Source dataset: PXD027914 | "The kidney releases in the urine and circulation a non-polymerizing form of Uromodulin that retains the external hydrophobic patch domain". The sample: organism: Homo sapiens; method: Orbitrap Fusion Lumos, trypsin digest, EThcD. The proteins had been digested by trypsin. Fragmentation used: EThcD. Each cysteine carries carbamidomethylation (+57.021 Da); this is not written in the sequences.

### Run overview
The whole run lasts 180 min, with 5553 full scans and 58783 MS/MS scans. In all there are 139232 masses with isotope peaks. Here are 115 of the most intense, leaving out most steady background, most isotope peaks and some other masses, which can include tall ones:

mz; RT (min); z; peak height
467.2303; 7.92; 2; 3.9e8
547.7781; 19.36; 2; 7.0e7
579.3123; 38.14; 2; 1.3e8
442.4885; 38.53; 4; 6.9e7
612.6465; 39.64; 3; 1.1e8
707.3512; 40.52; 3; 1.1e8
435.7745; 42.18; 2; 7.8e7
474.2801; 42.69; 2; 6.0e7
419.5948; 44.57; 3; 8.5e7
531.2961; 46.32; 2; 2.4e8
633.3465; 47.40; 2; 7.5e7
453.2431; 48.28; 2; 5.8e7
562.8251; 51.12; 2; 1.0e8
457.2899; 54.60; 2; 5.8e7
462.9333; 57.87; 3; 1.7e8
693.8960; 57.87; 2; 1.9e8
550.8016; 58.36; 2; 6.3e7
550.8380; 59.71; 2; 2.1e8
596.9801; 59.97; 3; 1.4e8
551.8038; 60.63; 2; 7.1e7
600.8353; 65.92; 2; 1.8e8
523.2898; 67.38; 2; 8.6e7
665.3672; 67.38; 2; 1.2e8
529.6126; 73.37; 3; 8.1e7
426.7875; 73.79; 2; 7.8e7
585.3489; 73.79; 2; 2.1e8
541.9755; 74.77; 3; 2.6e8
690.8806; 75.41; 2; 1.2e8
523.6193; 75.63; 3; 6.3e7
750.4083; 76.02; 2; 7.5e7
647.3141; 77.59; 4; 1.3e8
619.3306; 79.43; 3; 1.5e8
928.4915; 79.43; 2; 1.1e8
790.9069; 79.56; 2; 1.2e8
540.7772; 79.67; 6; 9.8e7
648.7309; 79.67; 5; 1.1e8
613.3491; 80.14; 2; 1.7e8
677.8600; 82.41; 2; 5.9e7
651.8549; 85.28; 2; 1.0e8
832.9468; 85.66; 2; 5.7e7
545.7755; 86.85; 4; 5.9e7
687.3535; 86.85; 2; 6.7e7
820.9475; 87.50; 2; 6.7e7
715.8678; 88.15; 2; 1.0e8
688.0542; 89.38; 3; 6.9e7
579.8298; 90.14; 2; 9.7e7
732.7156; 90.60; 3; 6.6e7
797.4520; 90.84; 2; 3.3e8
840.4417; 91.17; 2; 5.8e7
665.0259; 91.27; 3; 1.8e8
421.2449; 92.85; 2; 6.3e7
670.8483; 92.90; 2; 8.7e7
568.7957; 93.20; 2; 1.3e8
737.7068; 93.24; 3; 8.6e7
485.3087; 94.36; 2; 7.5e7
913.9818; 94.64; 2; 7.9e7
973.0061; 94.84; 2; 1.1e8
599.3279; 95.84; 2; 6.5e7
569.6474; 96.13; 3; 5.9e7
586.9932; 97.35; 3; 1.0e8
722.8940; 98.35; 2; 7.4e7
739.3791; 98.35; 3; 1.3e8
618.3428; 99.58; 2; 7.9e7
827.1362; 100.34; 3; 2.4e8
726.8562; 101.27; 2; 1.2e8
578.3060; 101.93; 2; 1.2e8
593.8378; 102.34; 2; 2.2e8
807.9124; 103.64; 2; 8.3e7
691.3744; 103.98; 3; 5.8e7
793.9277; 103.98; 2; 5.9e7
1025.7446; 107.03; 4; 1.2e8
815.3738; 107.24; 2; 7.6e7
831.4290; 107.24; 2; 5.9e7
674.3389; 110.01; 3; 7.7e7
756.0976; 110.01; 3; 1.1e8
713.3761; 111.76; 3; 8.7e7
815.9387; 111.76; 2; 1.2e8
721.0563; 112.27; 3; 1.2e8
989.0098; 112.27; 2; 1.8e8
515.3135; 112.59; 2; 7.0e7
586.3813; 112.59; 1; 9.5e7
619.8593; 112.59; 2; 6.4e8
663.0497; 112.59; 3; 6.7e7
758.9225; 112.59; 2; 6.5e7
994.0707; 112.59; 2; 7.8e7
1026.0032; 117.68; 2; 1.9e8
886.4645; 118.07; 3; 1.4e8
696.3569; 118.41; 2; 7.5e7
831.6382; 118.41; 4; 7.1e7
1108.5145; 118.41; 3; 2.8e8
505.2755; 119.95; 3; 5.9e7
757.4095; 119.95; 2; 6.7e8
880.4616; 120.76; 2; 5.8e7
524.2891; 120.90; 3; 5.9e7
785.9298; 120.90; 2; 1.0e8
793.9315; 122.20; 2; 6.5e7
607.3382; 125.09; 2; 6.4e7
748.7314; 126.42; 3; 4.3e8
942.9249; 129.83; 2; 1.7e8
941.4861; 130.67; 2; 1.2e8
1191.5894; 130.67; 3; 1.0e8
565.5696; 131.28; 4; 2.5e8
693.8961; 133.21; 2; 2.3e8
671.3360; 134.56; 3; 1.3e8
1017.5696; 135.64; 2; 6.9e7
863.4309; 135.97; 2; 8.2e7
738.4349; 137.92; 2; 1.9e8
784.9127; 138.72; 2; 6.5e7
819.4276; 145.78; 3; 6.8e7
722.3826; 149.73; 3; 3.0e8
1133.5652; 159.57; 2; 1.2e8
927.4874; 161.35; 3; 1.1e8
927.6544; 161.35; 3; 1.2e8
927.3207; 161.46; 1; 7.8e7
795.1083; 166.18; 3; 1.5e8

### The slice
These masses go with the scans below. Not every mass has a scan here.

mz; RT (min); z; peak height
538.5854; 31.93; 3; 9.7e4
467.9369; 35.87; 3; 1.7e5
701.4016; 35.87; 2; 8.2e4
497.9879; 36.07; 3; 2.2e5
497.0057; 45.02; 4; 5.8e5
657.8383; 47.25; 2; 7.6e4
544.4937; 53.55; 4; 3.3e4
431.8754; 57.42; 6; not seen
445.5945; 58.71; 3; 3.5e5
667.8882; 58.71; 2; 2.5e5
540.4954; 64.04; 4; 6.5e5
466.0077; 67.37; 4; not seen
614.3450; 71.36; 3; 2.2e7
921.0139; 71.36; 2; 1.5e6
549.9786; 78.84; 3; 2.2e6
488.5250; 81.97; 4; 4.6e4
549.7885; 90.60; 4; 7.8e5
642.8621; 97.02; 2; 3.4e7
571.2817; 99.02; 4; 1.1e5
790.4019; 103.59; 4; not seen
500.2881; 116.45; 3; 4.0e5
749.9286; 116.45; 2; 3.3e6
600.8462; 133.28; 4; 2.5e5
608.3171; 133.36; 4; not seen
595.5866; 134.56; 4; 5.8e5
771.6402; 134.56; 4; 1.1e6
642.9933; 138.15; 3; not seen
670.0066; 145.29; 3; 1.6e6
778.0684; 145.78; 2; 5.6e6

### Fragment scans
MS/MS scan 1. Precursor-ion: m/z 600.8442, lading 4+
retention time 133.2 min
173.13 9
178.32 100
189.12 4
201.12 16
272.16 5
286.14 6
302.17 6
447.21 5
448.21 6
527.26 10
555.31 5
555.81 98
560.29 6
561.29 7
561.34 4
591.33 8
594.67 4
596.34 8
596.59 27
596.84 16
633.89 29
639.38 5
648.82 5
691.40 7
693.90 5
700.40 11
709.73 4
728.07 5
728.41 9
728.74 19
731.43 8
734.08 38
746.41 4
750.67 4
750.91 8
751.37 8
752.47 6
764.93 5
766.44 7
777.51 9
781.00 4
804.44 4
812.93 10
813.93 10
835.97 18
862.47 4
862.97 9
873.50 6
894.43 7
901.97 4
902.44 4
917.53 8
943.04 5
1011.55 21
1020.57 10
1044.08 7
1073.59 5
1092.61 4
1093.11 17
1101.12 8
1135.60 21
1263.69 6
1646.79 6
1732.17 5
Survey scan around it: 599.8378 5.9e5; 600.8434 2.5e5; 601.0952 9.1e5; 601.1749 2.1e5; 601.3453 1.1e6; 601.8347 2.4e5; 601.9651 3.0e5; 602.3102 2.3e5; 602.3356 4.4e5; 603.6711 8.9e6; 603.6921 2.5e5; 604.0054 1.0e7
Peptide matches:
1. SITPTLTAAFDKTPYVLLHLAK | 0.99
Explained peaks:
a2 173.13
z5+++ 189.12
b2 201.12
b3 302.17
PTLTAA internal 555.31
z16+++ 591.33
precursor-H2O++++ 596.34
precursor-NH3++++ 596.59
precursor-NH3++++ isotope 596.84
z11++ 633.89
z12++ 691.40
y19+++ 700.40
b20+++ 728.41
z20+++ 728.74
c7 731.43
y20+++ 734.08
z13++ 764.93
z21+++ 766.44
z7 777.51
c15++ 812.93
z15++ 835.97
c16++ 862.47
c9 873.50
z17++ 943.04
c10 1020.57
c19++ 1044.08
z20++ 1092.61
c11 1135.60
c12 1263.69

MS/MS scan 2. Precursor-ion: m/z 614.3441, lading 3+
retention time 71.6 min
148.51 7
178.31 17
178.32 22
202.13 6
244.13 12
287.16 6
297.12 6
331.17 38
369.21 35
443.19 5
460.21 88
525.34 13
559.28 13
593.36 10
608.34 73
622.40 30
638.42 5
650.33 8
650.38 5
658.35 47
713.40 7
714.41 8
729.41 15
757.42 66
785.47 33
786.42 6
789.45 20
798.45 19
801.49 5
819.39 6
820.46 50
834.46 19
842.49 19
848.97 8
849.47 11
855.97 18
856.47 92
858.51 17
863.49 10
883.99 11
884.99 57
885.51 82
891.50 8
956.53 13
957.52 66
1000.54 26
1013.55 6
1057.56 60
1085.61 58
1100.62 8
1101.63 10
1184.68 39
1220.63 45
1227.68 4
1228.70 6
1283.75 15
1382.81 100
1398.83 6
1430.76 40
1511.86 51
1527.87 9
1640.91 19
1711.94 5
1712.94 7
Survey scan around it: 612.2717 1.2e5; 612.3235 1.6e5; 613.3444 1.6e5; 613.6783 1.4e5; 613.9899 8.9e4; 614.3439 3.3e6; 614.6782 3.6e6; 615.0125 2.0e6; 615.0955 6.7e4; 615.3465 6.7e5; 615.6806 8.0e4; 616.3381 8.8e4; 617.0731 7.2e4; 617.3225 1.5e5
Peptide matches:
1. QGQEVVVKDGYIPLPAK | 0.99
Explained peaks:
z2 202.13
KD internal 244.13
b3-NH3 297.12
c3 331.17
b4 443.19
c4 460.21
y5 525.34
c5 559.28
precursor-H2O+++ 608.34
z6 622.40
y6 638.42
b12-NH3++ 650.33
y12++ 650.38
c6 658.35
c7 757.42
z7 785.47
y7 801.49
z15++ 820.46
z8 842.49
z16++ 848.97
z16++ isotope 849.47
c16++ 856.47
y8 858.51
c8 885.51
z9 957.52
c9 1000.54
c10 1057.56
z10 1085.61
y10 1101.63
z11 1184.68
c11 1220.63
z12 1283.75
z13 1382.81
y13 1398.83
c13 1430.76
z14 1511.86
y14 1527.87
c15 1640.91
c16 1711.94
c16 isotope 1712.94

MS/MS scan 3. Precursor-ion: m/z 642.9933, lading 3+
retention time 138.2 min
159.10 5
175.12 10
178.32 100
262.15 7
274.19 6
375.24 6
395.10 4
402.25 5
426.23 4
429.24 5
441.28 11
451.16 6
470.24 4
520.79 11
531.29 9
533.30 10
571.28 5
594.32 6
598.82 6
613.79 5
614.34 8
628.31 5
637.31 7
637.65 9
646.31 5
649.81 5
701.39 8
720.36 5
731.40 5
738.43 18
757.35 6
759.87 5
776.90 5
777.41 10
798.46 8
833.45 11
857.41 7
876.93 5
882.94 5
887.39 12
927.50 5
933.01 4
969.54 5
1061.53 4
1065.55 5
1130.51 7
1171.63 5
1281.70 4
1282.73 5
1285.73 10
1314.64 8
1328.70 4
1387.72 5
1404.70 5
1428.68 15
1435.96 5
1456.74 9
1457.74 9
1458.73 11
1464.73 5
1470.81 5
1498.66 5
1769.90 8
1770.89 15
Peptide matches:
1. FAAYSAEFPELANELVR | 0.99
Explained peaks:
z1 159.10
y1 175.12
a3 262.15
y2 274.19
c4 470.24
y9++ 520.79
y10++ 594.32
z5 614.34
c6 628.31
precursor-NH3+++ 637.31
precursor-NH3+++ isotope 637.65
y6 701.39
c7 757.35
z7 798.46
b8 887.39
z8 927.50
c10 1130.51
z10 1171.63
c12 1314.64
y12 1387.72
c13 1428.68
y13-H2O 1456.74
y13-NH3 1457.74
z13 1458.73

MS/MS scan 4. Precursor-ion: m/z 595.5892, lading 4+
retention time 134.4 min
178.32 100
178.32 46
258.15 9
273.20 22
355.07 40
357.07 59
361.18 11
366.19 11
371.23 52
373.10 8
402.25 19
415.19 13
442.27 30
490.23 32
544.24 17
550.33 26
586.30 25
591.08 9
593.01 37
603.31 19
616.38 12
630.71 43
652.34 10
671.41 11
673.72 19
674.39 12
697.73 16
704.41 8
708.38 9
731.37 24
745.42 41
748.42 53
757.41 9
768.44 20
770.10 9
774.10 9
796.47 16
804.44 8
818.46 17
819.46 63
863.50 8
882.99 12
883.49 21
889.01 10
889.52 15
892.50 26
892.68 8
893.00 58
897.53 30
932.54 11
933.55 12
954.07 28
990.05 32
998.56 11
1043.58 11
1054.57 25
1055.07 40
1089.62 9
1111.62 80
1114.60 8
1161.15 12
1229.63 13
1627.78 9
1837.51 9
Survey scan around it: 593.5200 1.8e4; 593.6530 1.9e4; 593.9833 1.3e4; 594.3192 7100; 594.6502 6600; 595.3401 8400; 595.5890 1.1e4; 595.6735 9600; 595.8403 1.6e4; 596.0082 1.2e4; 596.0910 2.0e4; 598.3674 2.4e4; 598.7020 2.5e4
Peptide matches:
1. RVETLEDLKQLPILGALEADR | 0.99
Explained peaks:
c2 273.20
y3 361.18
y7++ 366.19
c3 402.25
y4 490.23
b14+++ 550.33
precursor-H2O++++ 591.08
b16+++ 593.01
y5 603.31
c5 616.38
b17+++ 630.71
b18+++ 673.72
z13++ 704.41
y7 731.37
c6 745.42
b13++ 768.44
z15++ 818.46
z16++ 882.99
z16++ isotope 883.49
b16++ 889.01
b16++ isotope 889.52
c16++ 897.53
c17++ 954.07
z18++ 990.05
c20++ 1111.62

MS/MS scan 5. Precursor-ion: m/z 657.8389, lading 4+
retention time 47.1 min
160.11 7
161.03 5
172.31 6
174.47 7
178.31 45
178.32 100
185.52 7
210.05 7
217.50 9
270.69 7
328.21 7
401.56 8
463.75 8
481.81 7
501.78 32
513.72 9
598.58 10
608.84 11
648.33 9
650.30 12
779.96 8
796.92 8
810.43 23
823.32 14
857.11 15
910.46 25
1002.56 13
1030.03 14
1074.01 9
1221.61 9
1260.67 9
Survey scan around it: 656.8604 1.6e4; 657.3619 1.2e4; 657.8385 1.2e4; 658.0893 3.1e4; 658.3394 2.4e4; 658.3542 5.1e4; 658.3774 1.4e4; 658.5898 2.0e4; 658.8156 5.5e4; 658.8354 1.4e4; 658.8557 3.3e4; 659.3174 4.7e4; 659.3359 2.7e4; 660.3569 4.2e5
Peptide matches:
1. RPGRNPDLPPVMTGSHIDTQPTGGK | 0.90
Explained peaks:
c3 328.21
c11++ 608.84
c15++ 796.92
c7 810.43
z18++ 910.46
c19++ 1030.03
c23++ 1221.61

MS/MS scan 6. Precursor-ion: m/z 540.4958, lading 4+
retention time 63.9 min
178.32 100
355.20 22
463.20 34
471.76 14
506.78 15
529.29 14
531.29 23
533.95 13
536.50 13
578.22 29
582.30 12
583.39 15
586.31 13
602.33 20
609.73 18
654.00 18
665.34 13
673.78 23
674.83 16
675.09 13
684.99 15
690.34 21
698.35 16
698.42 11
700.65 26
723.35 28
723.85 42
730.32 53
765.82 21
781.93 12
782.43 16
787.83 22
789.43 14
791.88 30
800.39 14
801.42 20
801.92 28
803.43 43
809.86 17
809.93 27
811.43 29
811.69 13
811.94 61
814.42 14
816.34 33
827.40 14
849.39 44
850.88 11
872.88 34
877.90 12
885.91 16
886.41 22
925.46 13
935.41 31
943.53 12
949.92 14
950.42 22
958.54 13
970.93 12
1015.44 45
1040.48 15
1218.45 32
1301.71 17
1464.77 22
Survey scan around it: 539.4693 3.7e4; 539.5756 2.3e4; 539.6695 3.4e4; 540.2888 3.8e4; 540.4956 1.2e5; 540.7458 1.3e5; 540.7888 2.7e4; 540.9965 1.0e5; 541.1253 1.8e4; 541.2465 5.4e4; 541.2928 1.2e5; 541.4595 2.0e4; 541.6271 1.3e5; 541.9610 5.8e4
Peptide matches:
1. LCDGDHDIDCKIDGIGPMK | 0.99
Explained peaks:
c4 463.20
z9++ 471.76
z5 529.29
c5 578.22
z6 586.31
y6 602.33
c10++ 609.73
y12-NH3++ 665.34
c11++ 673.78
z13++ 723.35
z13++ isotope 723.85
c12++ 730.32
c13++ 787.83
z14++ 791.88
z8 814.42
c14++ 816.34
z15++ 849.39
c15++ 872.88
z16++ 877.90
y16++ 885.91
y16++ isotope 886.41
z17++ 935.41
z9+H 943.53
c17++ 949.92
c17++ isotope 950.42
y9 958.54
c18++ 1015.44
c10 1218.45

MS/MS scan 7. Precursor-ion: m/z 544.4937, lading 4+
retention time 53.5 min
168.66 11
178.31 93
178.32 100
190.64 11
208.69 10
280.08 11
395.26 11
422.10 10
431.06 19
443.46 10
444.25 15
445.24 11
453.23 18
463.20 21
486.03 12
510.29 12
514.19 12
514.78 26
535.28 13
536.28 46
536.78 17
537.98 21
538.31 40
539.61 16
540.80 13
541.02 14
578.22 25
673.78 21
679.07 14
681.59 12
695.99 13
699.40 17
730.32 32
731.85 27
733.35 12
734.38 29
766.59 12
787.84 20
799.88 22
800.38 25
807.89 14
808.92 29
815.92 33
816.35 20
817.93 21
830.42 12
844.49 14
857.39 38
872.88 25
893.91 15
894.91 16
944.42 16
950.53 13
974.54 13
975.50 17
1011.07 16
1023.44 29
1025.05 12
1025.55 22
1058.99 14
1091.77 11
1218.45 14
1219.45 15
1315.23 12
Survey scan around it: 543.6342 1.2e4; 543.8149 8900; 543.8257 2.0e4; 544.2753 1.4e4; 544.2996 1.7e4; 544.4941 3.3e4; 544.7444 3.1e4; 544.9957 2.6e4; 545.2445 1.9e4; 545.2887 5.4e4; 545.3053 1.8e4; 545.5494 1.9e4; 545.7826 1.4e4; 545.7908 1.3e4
Relative to scan 6, the neutral mass is about 15.99 Da heavier. The peaks in common include that scan's c4, c5, c10, c11++, c12++, c13++, c14++ and c15++. Moved by the same mass, divided by the ion's charge: that scan's c18++ to 1023.44, y9 to 974.54, y16++ to 893.91, z8 to 830.42, z14++ to 799.88.
Peptide matches:
1. LCDGDHDIDCKIDGIGPM[Oxidation]K | 0.99
Explained peaks:
c4 463.20
c5 578.22
c11++ 673.78
c12++ 730.32
y7 733.35
c13++ 787.84
z14++ 799.88
z14++ isotope 800.38
y14++ 807.89
c14++ 816.35
z8 830.42
z15++ 857.39
c15++ 872.88
y16++ 893.91
y9 974.54
c18++ 1023.44
c10 1218.45
c10 isotope 1219.45

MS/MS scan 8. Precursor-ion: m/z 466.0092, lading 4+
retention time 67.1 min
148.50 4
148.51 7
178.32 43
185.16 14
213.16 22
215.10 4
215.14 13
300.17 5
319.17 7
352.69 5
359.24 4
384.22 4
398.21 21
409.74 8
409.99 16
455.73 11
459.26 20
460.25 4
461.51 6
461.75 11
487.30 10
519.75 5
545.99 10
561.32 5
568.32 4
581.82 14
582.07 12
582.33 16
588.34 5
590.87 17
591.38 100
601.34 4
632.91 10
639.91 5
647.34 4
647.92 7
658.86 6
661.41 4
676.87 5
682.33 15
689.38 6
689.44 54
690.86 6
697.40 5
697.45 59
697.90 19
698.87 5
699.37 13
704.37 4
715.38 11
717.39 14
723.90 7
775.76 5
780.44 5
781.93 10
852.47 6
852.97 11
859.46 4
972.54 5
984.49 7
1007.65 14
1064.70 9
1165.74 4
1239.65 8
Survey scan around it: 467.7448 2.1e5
Peptide matches:
1. APNLPKDHLMVVNLSGR | 0.90
Explained peaks:
c3 300.17
y3 319.17
precursor-H2O++++ 461.51
precursor-NH3++++ 461.75
z12++ 676.87
b13++ 715.38
c13++ 723.90
c14++ 780.44
z14++ 781.93
c16++ 852.47
c16++ isotope 852.97
z8 859.46
z9 972.54

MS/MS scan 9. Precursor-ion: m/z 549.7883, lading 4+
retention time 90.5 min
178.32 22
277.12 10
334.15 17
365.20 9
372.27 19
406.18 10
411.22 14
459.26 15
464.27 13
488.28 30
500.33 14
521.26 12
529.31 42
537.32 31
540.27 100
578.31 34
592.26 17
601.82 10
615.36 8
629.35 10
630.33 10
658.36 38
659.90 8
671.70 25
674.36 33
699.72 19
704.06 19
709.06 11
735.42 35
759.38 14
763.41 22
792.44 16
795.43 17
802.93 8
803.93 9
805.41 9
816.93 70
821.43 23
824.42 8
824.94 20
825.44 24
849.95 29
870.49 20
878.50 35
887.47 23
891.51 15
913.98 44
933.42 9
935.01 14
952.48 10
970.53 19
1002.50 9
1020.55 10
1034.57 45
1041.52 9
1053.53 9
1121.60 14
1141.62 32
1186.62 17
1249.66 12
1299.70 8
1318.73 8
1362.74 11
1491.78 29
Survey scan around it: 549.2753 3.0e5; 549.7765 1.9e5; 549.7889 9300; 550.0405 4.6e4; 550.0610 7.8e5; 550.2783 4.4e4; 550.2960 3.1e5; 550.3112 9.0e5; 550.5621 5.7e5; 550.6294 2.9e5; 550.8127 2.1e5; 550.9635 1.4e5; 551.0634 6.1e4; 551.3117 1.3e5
Peptide matches:
1. VESLNANEAIPATPTSIHFGK | 0.60
Explained peaks:
b4-H2O 411.22
y10-NH3++ 521.26
y11++ 578.31
c6-H 630.33
b10 1041.52

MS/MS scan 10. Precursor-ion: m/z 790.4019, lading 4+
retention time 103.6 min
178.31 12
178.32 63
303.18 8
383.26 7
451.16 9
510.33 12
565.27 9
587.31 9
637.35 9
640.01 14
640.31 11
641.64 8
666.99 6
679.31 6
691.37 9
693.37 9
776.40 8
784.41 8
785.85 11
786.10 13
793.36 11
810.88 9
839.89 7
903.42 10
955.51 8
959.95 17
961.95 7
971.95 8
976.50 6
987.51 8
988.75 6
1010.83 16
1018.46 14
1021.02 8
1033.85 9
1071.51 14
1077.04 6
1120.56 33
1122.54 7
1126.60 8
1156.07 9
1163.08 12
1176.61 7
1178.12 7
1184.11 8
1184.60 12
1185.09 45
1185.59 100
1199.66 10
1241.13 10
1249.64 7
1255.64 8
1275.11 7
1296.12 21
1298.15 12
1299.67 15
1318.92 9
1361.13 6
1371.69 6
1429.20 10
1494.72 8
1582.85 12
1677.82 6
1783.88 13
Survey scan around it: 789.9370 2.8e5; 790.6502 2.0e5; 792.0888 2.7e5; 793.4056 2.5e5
Peptide matches:
1. REDFNNDKVDAGEIGAGHTVTALYEIVPK | 0.90
Explained peaks:
c2 303.18
c4 565.27
c5 679.31
c6 793.36
c14++ 810.88
c17++ 903.42
z19++ 955.51
c18++ 971.95
y20++ 1021.02
c21++ 1122.54
z22++ 1126.60
z23++ 1184.11
z24++ 1241.13
c24++ 1296.12
z25++ 1298.15
z26++ 1371.69
z27++ 1429.20

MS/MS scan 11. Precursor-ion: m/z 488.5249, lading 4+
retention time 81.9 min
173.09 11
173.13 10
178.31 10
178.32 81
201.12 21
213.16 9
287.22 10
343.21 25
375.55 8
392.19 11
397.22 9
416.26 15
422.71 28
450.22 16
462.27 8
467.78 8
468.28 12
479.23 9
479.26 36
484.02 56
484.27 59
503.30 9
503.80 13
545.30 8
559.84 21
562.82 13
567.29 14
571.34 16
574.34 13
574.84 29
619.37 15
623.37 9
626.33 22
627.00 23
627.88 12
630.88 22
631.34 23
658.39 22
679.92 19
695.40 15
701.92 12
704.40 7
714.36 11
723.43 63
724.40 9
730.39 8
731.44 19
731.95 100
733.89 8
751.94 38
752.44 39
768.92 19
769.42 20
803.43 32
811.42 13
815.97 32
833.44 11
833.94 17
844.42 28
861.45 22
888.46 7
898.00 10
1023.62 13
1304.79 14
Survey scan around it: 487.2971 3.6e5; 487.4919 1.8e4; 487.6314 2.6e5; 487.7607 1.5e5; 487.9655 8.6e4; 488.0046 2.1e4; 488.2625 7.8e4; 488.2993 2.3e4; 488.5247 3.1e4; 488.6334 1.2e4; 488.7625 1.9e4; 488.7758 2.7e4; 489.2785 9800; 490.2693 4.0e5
Peptide matches:
1. RLEEIKNIQLFTQYR | 0.99
Explained peaks:
c2 287.22
b9+++ 375.55
c3 416.26
z3 450.22
b11+++ 462.27
precursor-H2O++++ 484.02
precursor-NH3++++ 484.27
c4 545.30
b9++ 562.82
y4 567.29
c9++ 571.34
b10++ 619.37
c10++ 627.88
c5 658.39
z11++ 704.40
y5 714.36
c12++ 751.94
c12++ isotope 752.44
z12++ 768.92
z12++ isotope 769.42
z6 811.42
c13++ 815.97
z13++ 833.44
z13++ isotope 833.94

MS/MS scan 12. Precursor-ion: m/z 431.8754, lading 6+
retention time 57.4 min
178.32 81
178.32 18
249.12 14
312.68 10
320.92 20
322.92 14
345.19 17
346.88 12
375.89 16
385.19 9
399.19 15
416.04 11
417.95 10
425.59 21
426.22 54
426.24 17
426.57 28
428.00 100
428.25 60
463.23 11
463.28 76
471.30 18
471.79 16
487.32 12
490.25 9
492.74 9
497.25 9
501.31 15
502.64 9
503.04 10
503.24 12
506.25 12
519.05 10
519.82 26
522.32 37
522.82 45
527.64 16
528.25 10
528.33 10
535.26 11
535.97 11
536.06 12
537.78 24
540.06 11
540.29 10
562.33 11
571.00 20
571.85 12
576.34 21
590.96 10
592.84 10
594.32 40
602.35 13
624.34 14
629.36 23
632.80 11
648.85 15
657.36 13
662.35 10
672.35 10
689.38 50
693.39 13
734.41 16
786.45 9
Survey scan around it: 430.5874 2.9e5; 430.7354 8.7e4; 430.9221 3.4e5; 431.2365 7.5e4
Peptide matches: none found

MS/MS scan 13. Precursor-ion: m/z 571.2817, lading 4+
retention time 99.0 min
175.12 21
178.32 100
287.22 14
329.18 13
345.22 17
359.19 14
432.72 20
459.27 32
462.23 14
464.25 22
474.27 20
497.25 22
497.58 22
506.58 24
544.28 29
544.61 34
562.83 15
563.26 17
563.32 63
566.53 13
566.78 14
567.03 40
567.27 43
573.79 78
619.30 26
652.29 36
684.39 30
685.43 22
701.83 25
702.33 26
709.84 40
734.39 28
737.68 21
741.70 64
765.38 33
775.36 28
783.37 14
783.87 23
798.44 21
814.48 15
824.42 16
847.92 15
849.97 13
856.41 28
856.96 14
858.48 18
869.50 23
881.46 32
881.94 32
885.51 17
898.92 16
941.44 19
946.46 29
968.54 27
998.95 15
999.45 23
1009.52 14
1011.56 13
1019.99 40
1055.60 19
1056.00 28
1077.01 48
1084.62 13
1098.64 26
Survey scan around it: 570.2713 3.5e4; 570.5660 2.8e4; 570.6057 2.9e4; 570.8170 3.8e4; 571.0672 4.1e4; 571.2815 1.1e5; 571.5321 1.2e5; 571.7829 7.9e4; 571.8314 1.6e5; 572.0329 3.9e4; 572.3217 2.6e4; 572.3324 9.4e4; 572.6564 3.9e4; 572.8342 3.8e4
Peptide matches:
1. RLDANFFQHQPYLDEFNK | 0.99
Explained peaks:
c2 287.22
b6++ 359.19
b7++ 432.72
b12+++ 506.58
b13+++ 544.28
b13+++ isotope 544.61
precursor-H2O++++ 566.78
precursor-NH3++++ 567.03
precursor-NH3++++ isotope 567.27
c9++ 573.79
y5 652.29
z11++ 701.83
z11++ isotope 702.33
y11++ 709.84
c6 734.39
y6 765.38
z12++ 775.36
y12++ 783.37
y12++ isotope 783.87
c13++ 824.42
c7 881.46
c14++ 881.94
z15++ 941.44
c15++ 946.46
z16++ 998.95
z16++ isotope 999.45
c8 1009.52
c16++ 1019.99
c17++ 1077.01
Probable co-eluting peptide: ASVAELINGLR, 2+, precursor 571.83. Ions: y1 175.12, b4 329.18, y3 345.22, y4 459.27, b7 684.39, y6 685.43, y7 814.48, y8 885.51, b10 968.54

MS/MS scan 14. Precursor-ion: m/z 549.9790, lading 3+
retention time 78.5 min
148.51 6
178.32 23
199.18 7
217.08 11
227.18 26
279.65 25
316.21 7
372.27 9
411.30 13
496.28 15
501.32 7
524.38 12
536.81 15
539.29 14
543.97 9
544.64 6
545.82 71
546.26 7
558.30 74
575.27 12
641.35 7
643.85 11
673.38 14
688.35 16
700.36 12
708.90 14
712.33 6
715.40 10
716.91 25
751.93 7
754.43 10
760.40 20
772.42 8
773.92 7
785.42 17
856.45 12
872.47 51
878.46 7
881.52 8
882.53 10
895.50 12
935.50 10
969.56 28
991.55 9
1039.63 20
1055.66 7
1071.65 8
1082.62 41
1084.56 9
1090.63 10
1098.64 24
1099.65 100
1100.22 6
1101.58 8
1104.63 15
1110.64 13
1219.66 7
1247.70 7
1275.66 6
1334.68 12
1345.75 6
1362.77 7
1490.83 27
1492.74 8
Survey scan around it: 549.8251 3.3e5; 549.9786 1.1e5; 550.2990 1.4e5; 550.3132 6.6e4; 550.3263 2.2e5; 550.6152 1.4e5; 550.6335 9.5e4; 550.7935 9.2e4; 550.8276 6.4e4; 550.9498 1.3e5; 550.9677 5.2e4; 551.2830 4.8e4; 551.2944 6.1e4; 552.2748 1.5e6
Peptide matches:
1. EAAIHSIVGLVPTGQR | 0.99
Explained peaks:
y5++ 279.65
b10++ 496.28
b11-H2O++ 536.81
c5 539.29
precursor-H2O+++ 543.97
b11++ 545.82
y5 558.30
z6 641.35
b14++ 673.38
z15++ 751.93
z7 754.43
c9 895.50
b10 991.55
y10 1039.63
b11 1090.63
z11 1110.64
z12 1247.70
b14 1345.75
c14 1362.77
c15 1490.83

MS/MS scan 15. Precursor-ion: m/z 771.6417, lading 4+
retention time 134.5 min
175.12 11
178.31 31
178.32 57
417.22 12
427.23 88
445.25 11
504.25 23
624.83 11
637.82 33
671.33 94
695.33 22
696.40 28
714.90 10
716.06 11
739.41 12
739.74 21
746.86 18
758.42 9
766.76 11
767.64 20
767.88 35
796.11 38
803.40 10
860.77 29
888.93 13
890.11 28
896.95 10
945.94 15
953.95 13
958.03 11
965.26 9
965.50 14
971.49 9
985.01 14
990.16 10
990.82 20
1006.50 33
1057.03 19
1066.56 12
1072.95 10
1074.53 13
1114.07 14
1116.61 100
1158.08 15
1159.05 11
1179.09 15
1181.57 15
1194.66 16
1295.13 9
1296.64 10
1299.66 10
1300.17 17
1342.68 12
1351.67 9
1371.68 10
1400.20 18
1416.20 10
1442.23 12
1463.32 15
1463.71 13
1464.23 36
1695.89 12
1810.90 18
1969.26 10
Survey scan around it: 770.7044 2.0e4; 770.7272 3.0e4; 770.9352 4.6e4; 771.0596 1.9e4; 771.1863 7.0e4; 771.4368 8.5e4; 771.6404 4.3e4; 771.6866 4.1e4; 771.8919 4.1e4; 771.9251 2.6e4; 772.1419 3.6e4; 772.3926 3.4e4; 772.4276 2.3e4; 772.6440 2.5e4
Peptide matches:
1. VHELLNMVQLDWLSDRYPEQLSGGQR | 0.99
Explained peaks:
y1 175.12
y4 417.22
y5 504.25
z11++ 637.82
z12++ 695.33
y13++ 746.86
y14++ 803.40
b21+++ 860.77
b15-NH3++ 888.93
z16++ 945.94
y16++ 953.95
y9 971.49
z25+++ 990.16
b17++ 1057.03
y18++ 1074.53
c18++ 1114.07
z20++ 1181.57
c10 1194.66
z22++ 1295.13
c22++ 1342.68
z23++ 1351.67
z24++ 1416.20
c14 1695.89
c15 1810.90

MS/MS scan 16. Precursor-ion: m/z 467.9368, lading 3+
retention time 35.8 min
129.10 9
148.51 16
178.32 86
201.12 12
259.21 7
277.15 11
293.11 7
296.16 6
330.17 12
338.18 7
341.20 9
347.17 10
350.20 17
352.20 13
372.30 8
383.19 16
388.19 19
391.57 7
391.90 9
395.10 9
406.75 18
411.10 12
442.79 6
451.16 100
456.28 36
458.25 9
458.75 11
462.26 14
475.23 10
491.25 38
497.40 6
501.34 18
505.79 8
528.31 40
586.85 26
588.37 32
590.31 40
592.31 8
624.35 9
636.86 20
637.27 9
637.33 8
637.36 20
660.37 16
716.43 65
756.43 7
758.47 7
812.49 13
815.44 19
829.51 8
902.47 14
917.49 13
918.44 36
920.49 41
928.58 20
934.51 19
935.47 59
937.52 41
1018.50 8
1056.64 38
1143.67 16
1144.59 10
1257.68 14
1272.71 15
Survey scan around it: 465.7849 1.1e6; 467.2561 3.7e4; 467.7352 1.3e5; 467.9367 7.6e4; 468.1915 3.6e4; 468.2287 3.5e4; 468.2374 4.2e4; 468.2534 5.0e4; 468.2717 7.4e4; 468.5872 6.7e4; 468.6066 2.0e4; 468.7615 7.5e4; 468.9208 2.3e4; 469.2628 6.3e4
Peptide matches:
1. KLLESQLVQSEK | 0.99
Explained peaks:
y1-H2O 129.10
c2 259.21
LES internal 330.17
b6-H2O++ 341.20
z3 347.17
b6++ 350.20
y6++ 352.20
c3 372.30
b7++ 406.75
b8++ 456.28
precursor-NH3+++ 462.26
z4 475.23
y4 491.25
c4 501.34
c5 588.37
y5 590.31
c11++ 636.86
c11++ isotope 637.36
c6 716.43
b7 812.49
z7 815.44
c7 829.51
z8 902.47
c8 928.58
c9 1056.64
c10 1143.67
z10 1144.59
z11 1257.68
c11 1272.71

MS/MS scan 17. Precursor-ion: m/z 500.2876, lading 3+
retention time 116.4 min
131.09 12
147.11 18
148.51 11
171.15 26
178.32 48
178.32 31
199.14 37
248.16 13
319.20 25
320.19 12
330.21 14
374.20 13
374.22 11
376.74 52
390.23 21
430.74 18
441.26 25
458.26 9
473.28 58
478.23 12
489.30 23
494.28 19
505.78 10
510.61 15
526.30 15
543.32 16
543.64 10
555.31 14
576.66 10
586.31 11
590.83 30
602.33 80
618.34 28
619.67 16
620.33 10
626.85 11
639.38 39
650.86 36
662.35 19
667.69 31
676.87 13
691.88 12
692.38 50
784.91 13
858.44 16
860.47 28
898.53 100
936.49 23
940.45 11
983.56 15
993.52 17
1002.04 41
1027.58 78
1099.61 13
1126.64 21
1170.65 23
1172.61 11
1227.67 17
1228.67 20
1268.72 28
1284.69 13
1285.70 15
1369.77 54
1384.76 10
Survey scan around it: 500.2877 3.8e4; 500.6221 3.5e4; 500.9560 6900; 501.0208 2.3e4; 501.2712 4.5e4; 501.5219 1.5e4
Peptide matches:
1. VVGGAAALLEEVAATK | 0.99
Explained peaks:
z1 131.09
y1 147.11
a2 171.15
b2 199.14
y2 248.16
y3 319.20
c4 330.21
y7++ 374.20
z4 374.22
y4 390.23
y8++ 430.74
z5 473.28
y5 489.30
precursor-H2O+++ 494.28
b7 526.30
z6 602.33
y6 618.34
b8 639.38
y14++ 650.86
y15-NH3++ 691.88
z15++ 692.38
y8 860.47
c10 898.53
c11 1027.58
z11 1099.61
c12 1126.64
z12 1170.65
z13 1227.67
z13+H 1228.67
c14 1268.72
z14 1284.69
z14+H 1285.70
c15 1369.77
z15+H 1384.76

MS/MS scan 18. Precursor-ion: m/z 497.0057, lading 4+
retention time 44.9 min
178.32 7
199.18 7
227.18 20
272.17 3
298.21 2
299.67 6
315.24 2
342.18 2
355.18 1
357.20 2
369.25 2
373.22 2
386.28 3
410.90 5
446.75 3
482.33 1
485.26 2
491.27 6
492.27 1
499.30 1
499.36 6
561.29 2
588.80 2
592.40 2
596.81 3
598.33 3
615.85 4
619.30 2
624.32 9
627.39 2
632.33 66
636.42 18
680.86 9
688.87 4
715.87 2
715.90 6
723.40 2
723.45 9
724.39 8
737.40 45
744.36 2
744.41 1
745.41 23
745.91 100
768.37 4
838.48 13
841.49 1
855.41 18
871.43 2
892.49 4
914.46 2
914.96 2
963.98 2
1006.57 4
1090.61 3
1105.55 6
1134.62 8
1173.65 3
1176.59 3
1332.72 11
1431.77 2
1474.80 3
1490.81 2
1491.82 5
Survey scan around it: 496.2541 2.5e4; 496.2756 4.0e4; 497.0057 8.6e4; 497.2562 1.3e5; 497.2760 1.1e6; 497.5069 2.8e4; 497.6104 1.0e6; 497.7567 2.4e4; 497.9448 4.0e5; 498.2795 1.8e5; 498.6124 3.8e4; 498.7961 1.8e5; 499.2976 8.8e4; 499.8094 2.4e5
Peptide matches:
1. IRPDKDVDGFHPYNVGR | 0.90
Explained peaks:
c4 499.30
z16+++ 619.30
c5 627.39
z13++ 744.36
c7 841.49
c16++ 914.46
c16++ isotope 914.96
Probable co-eluting peptide: LLAALHSDAPQTPR, 3+, precursor 497.28. Ions: b2 227.18, y2 272.17, b3 298.21, b4 369.25, y3 373.22, b5 482.33, y5 598.33, y8 871.43, b9 892.49

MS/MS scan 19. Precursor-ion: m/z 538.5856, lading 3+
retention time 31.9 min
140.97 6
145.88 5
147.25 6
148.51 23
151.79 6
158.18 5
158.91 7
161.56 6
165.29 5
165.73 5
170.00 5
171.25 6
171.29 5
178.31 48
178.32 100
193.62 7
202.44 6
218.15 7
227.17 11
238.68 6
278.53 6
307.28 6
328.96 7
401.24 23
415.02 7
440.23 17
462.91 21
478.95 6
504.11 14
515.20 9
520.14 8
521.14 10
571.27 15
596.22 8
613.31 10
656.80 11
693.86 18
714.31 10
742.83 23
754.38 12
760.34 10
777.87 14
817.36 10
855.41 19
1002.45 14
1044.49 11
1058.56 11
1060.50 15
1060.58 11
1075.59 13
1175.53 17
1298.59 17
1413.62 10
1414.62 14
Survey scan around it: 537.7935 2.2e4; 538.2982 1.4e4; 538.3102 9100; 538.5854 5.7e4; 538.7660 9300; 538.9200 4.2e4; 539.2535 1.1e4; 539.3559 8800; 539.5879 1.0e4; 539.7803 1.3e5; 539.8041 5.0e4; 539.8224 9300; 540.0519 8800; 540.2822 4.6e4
Peptide matches:
1. IGDHMNIGM[Oxidation]QPADAK | 0.99
Explained peaks:
y2 218.15
c4 440.23
c5 571.27
z6 613.31
z12++ 656.80
z13++ 714.31
c14++ 742.83
z7 760.34
z8 817.36
c8 855.41
c9 1002.45
z10 1044.49
y10 1060.50
z11 1175.53
c12 1298.59
c13 1413.62
c13 isotope 1414.62

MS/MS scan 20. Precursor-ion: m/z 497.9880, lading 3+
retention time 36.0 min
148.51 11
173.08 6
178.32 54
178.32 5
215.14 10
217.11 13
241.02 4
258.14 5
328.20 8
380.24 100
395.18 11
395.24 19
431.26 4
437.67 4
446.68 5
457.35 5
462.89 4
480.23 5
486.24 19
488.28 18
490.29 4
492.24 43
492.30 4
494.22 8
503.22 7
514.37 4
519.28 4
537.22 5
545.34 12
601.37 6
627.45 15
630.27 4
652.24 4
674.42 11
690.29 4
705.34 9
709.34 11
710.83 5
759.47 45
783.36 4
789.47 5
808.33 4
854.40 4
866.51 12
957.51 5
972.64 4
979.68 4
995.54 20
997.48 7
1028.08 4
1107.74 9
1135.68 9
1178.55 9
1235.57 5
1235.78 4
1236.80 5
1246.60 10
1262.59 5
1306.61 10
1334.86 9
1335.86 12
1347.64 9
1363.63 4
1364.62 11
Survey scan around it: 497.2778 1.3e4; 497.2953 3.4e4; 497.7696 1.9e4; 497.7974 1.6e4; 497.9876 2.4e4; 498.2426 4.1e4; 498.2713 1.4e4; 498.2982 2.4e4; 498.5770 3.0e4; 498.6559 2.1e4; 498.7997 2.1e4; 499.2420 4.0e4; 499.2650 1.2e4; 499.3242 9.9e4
Peptide matches:
1. KIVVGLRPVQQVR | 0.90
Explained peaks:
c4 457.35
c5 514.37
c6 627.45
z12++ 674.42
z7 866.51
c9 979.68
c10 1107.74
z10 1135.68
c12 1334.86
c12 isotope 1335.86

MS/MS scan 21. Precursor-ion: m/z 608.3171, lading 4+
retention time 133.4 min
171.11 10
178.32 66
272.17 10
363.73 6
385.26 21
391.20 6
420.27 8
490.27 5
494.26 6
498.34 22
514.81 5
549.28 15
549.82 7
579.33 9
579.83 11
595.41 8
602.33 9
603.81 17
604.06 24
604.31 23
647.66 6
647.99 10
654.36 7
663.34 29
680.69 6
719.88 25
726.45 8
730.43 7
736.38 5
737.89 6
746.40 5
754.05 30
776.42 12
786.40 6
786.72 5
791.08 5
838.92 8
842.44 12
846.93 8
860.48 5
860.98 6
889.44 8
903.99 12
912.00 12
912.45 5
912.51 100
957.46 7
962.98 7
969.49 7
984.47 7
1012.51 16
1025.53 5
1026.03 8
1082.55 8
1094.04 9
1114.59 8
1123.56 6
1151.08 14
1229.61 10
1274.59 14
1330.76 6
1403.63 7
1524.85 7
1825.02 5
Peptide matches:
1. GLGYVFTSDTDTEVIAHLLNHK | 0.90
Explained peaks:
b2 171.11
b4 391.20
b5 490.27
z9++ 514.81
z10++ 579.33
z10++ isotope 579.83
precursor-H2O++++ 603.81
precursor-NH3++++ 604.06
precursor-NH3++++ isotope 604.31
y17+++ 647.66
y17+++ isotope 647.99
c6 654.36
y18+++ 680.69
z13++ 737.89
y20+++ 754.05
z21+++ 786.40
z15++ 838.92
c8 842.44
y15++ 846.93
z16++ 889.44
c17++ 912.45
c9 957.46
z17++ 962.98
z18++ 1012.51
c19++ 1025.53
c19++ isotope 1026.03
c20++ 1082.55
z19++ 1094.04
c21++ 1151.08
c12 1274.59
c13 1403.63

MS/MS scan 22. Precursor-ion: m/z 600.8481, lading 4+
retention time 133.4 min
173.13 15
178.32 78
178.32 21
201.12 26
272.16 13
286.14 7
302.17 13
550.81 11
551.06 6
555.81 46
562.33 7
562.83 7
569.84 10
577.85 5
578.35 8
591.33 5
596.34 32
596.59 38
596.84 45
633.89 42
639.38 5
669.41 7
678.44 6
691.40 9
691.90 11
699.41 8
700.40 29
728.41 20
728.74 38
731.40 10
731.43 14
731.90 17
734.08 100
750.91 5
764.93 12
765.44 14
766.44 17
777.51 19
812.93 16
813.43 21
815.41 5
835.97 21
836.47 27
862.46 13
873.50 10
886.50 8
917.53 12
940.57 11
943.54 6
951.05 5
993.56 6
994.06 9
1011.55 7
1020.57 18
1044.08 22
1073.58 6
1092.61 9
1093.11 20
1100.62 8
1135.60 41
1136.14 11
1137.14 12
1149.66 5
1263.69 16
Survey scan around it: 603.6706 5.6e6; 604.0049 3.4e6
The same precursor as scan 1 and at about the same time. Recurring here: scan 1's z11++, z12++, z13++, z15++, z16+++, z20++, z20+++ and z21+++.
Peptide matches:
1. SITPTLTAAFDKTPYVLLHLAK | 0.90
Explained peaks:
a2 173.13
b2 201.12
b3 302.17
y20++++ 550.81
y20++++ isotope 551.06
z10++ 569.84
y10++ 577.85
z16+++ 591.33
precursor-H2O++++ 596.34
precursor-NH3++++ 596.59
precursor-NH3++++ isotope 596.84
z11++ 633.89
z6 678.44
z12++ 691.40
z12++ isotope 691.90
y12++ 699.41
y19+++ 700.40
b20+++ 728.41
z20+++ 728.74
c14++ 731.40
c7 731.43
c14++ isotope 731.90
y20+++ 734.08
z13++ 764.93
z13++ isotope 765.44
z21+++ 766.44
z7 777.51
c15++ 812.93
c15++ isotope 813.43
z15++ 835.97
z15++ isotope 836.47
c16++ 862.46
c9 873.50
z16++ 886.50
z8 940.57
y17++ 951.05
z18++ 993.56
z18++ isotope 994.06
c10 1020.57
c19++ 1044.08
z20++ 1092.61
z20++ isotope 1093.11
y20++ 1100.62
c11 1135.60
c21++ 1136.14
c12 1263.69

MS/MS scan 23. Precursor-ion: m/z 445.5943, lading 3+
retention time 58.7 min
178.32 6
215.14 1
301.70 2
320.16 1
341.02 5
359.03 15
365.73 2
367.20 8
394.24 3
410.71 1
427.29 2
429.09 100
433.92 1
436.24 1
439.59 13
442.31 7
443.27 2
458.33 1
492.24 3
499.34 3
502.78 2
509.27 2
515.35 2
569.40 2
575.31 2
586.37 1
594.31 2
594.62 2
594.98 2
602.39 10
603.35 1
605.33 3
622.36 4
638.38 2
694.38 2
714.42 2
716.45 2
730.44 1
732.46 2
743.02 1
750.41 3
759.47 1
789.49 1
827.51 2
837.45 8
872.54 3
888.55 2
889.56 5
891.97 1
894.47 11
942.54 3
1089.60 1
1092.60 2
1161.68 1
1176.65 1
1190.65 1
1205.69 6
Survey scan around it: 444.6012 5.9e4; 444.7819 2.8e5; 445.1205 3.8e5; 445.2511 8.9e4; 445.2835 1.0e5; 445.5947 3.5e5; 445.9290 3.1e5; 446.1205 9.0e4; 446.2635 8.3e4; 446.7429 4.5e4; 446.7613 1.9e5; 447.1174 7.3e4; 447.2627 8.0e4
Peptide matches:
1. KTFDLQSGVVIK | 0.99
Explained peaks:
y6++ 301.70
y7++ 365.73
b6++ 367.20
c3 394.24
b7++ 410.71
precursor-H2O+++ 439.59
z4 442.31
y4 458.33
b4 492.24
z5 499.34
c4 509.27
y5 515.35
z6 586.37
y6 602.39
c11++ 603.35
b5 605.33
c5 622.36
z7 714.42
y7 730.44
c6 750.41
z8 827.51
c7 837.45
c8 894.47
z9 942.54
z10 1089.60
c10 1092.60
z11 1190.65
c11 1205.69

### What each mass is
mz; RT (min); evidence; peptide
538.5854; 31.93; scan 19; IGDHMNIGM[Oxidation]QPADAK
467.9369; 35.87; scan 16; KLLESQLVQSEK
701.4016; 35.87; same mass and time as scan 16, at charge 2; KLLESQLVQSEK
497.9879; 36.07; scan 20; KIVVGLRPVQQVR
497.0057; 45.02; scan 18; IRPDKDVDGFHPYNVGR
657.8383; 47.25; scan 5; RPGRNPDLPPVMTGSHIDTQPTGGK
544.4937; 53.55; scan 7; LCDGDHDIDCKIDGIGPM[Oxidation]K
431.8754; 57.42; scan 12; unassigned
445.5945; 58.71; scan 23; KTFDLQSGVVIK
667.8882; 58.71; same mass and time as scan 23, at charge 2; KTFDLQSGVVIK
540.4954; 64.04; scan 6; LCDGDHDIDCKIDGIGPMK
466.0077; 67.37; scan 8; APNLPKDHLMVVNLSGR
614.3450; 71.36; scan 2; QGQEVVVKDGYIPLPAK
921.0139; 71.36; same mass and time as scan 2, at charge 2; QGQEVVVKDGYIPLPAK
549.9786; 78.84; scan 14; EAAIHSIVGLVPTGQR
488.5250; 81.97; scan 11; RLEEIKNIQLFTQYR
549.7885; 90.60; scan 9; VESLNANEAIPATPTSIHFGK (uncertain)
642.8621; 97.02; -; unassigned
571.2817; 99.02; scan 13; RLDANFFQHQPYLDEFNK
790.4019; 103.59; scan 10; REDFNNDKVDAGEIGAGHTVTALYEIVPK
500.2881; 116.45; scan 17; VVGGAAALLEEVAATK
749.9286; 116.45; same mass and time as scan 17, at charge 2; VVGGAAALLEEVAATK
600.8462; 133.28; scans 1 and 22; SITPTLTAAFDKTPYVLLHLAK
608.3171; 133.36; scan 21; GLGYVFTSDTDTEVIAHLLNHK
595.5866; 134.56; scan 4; RVETLEDLKQLPILGALEADR
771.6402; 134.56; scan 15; VHELLNMVQLDWLSDRYPEQLSGGQR
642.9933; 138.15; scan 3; FAAYSAEFPELANELVR
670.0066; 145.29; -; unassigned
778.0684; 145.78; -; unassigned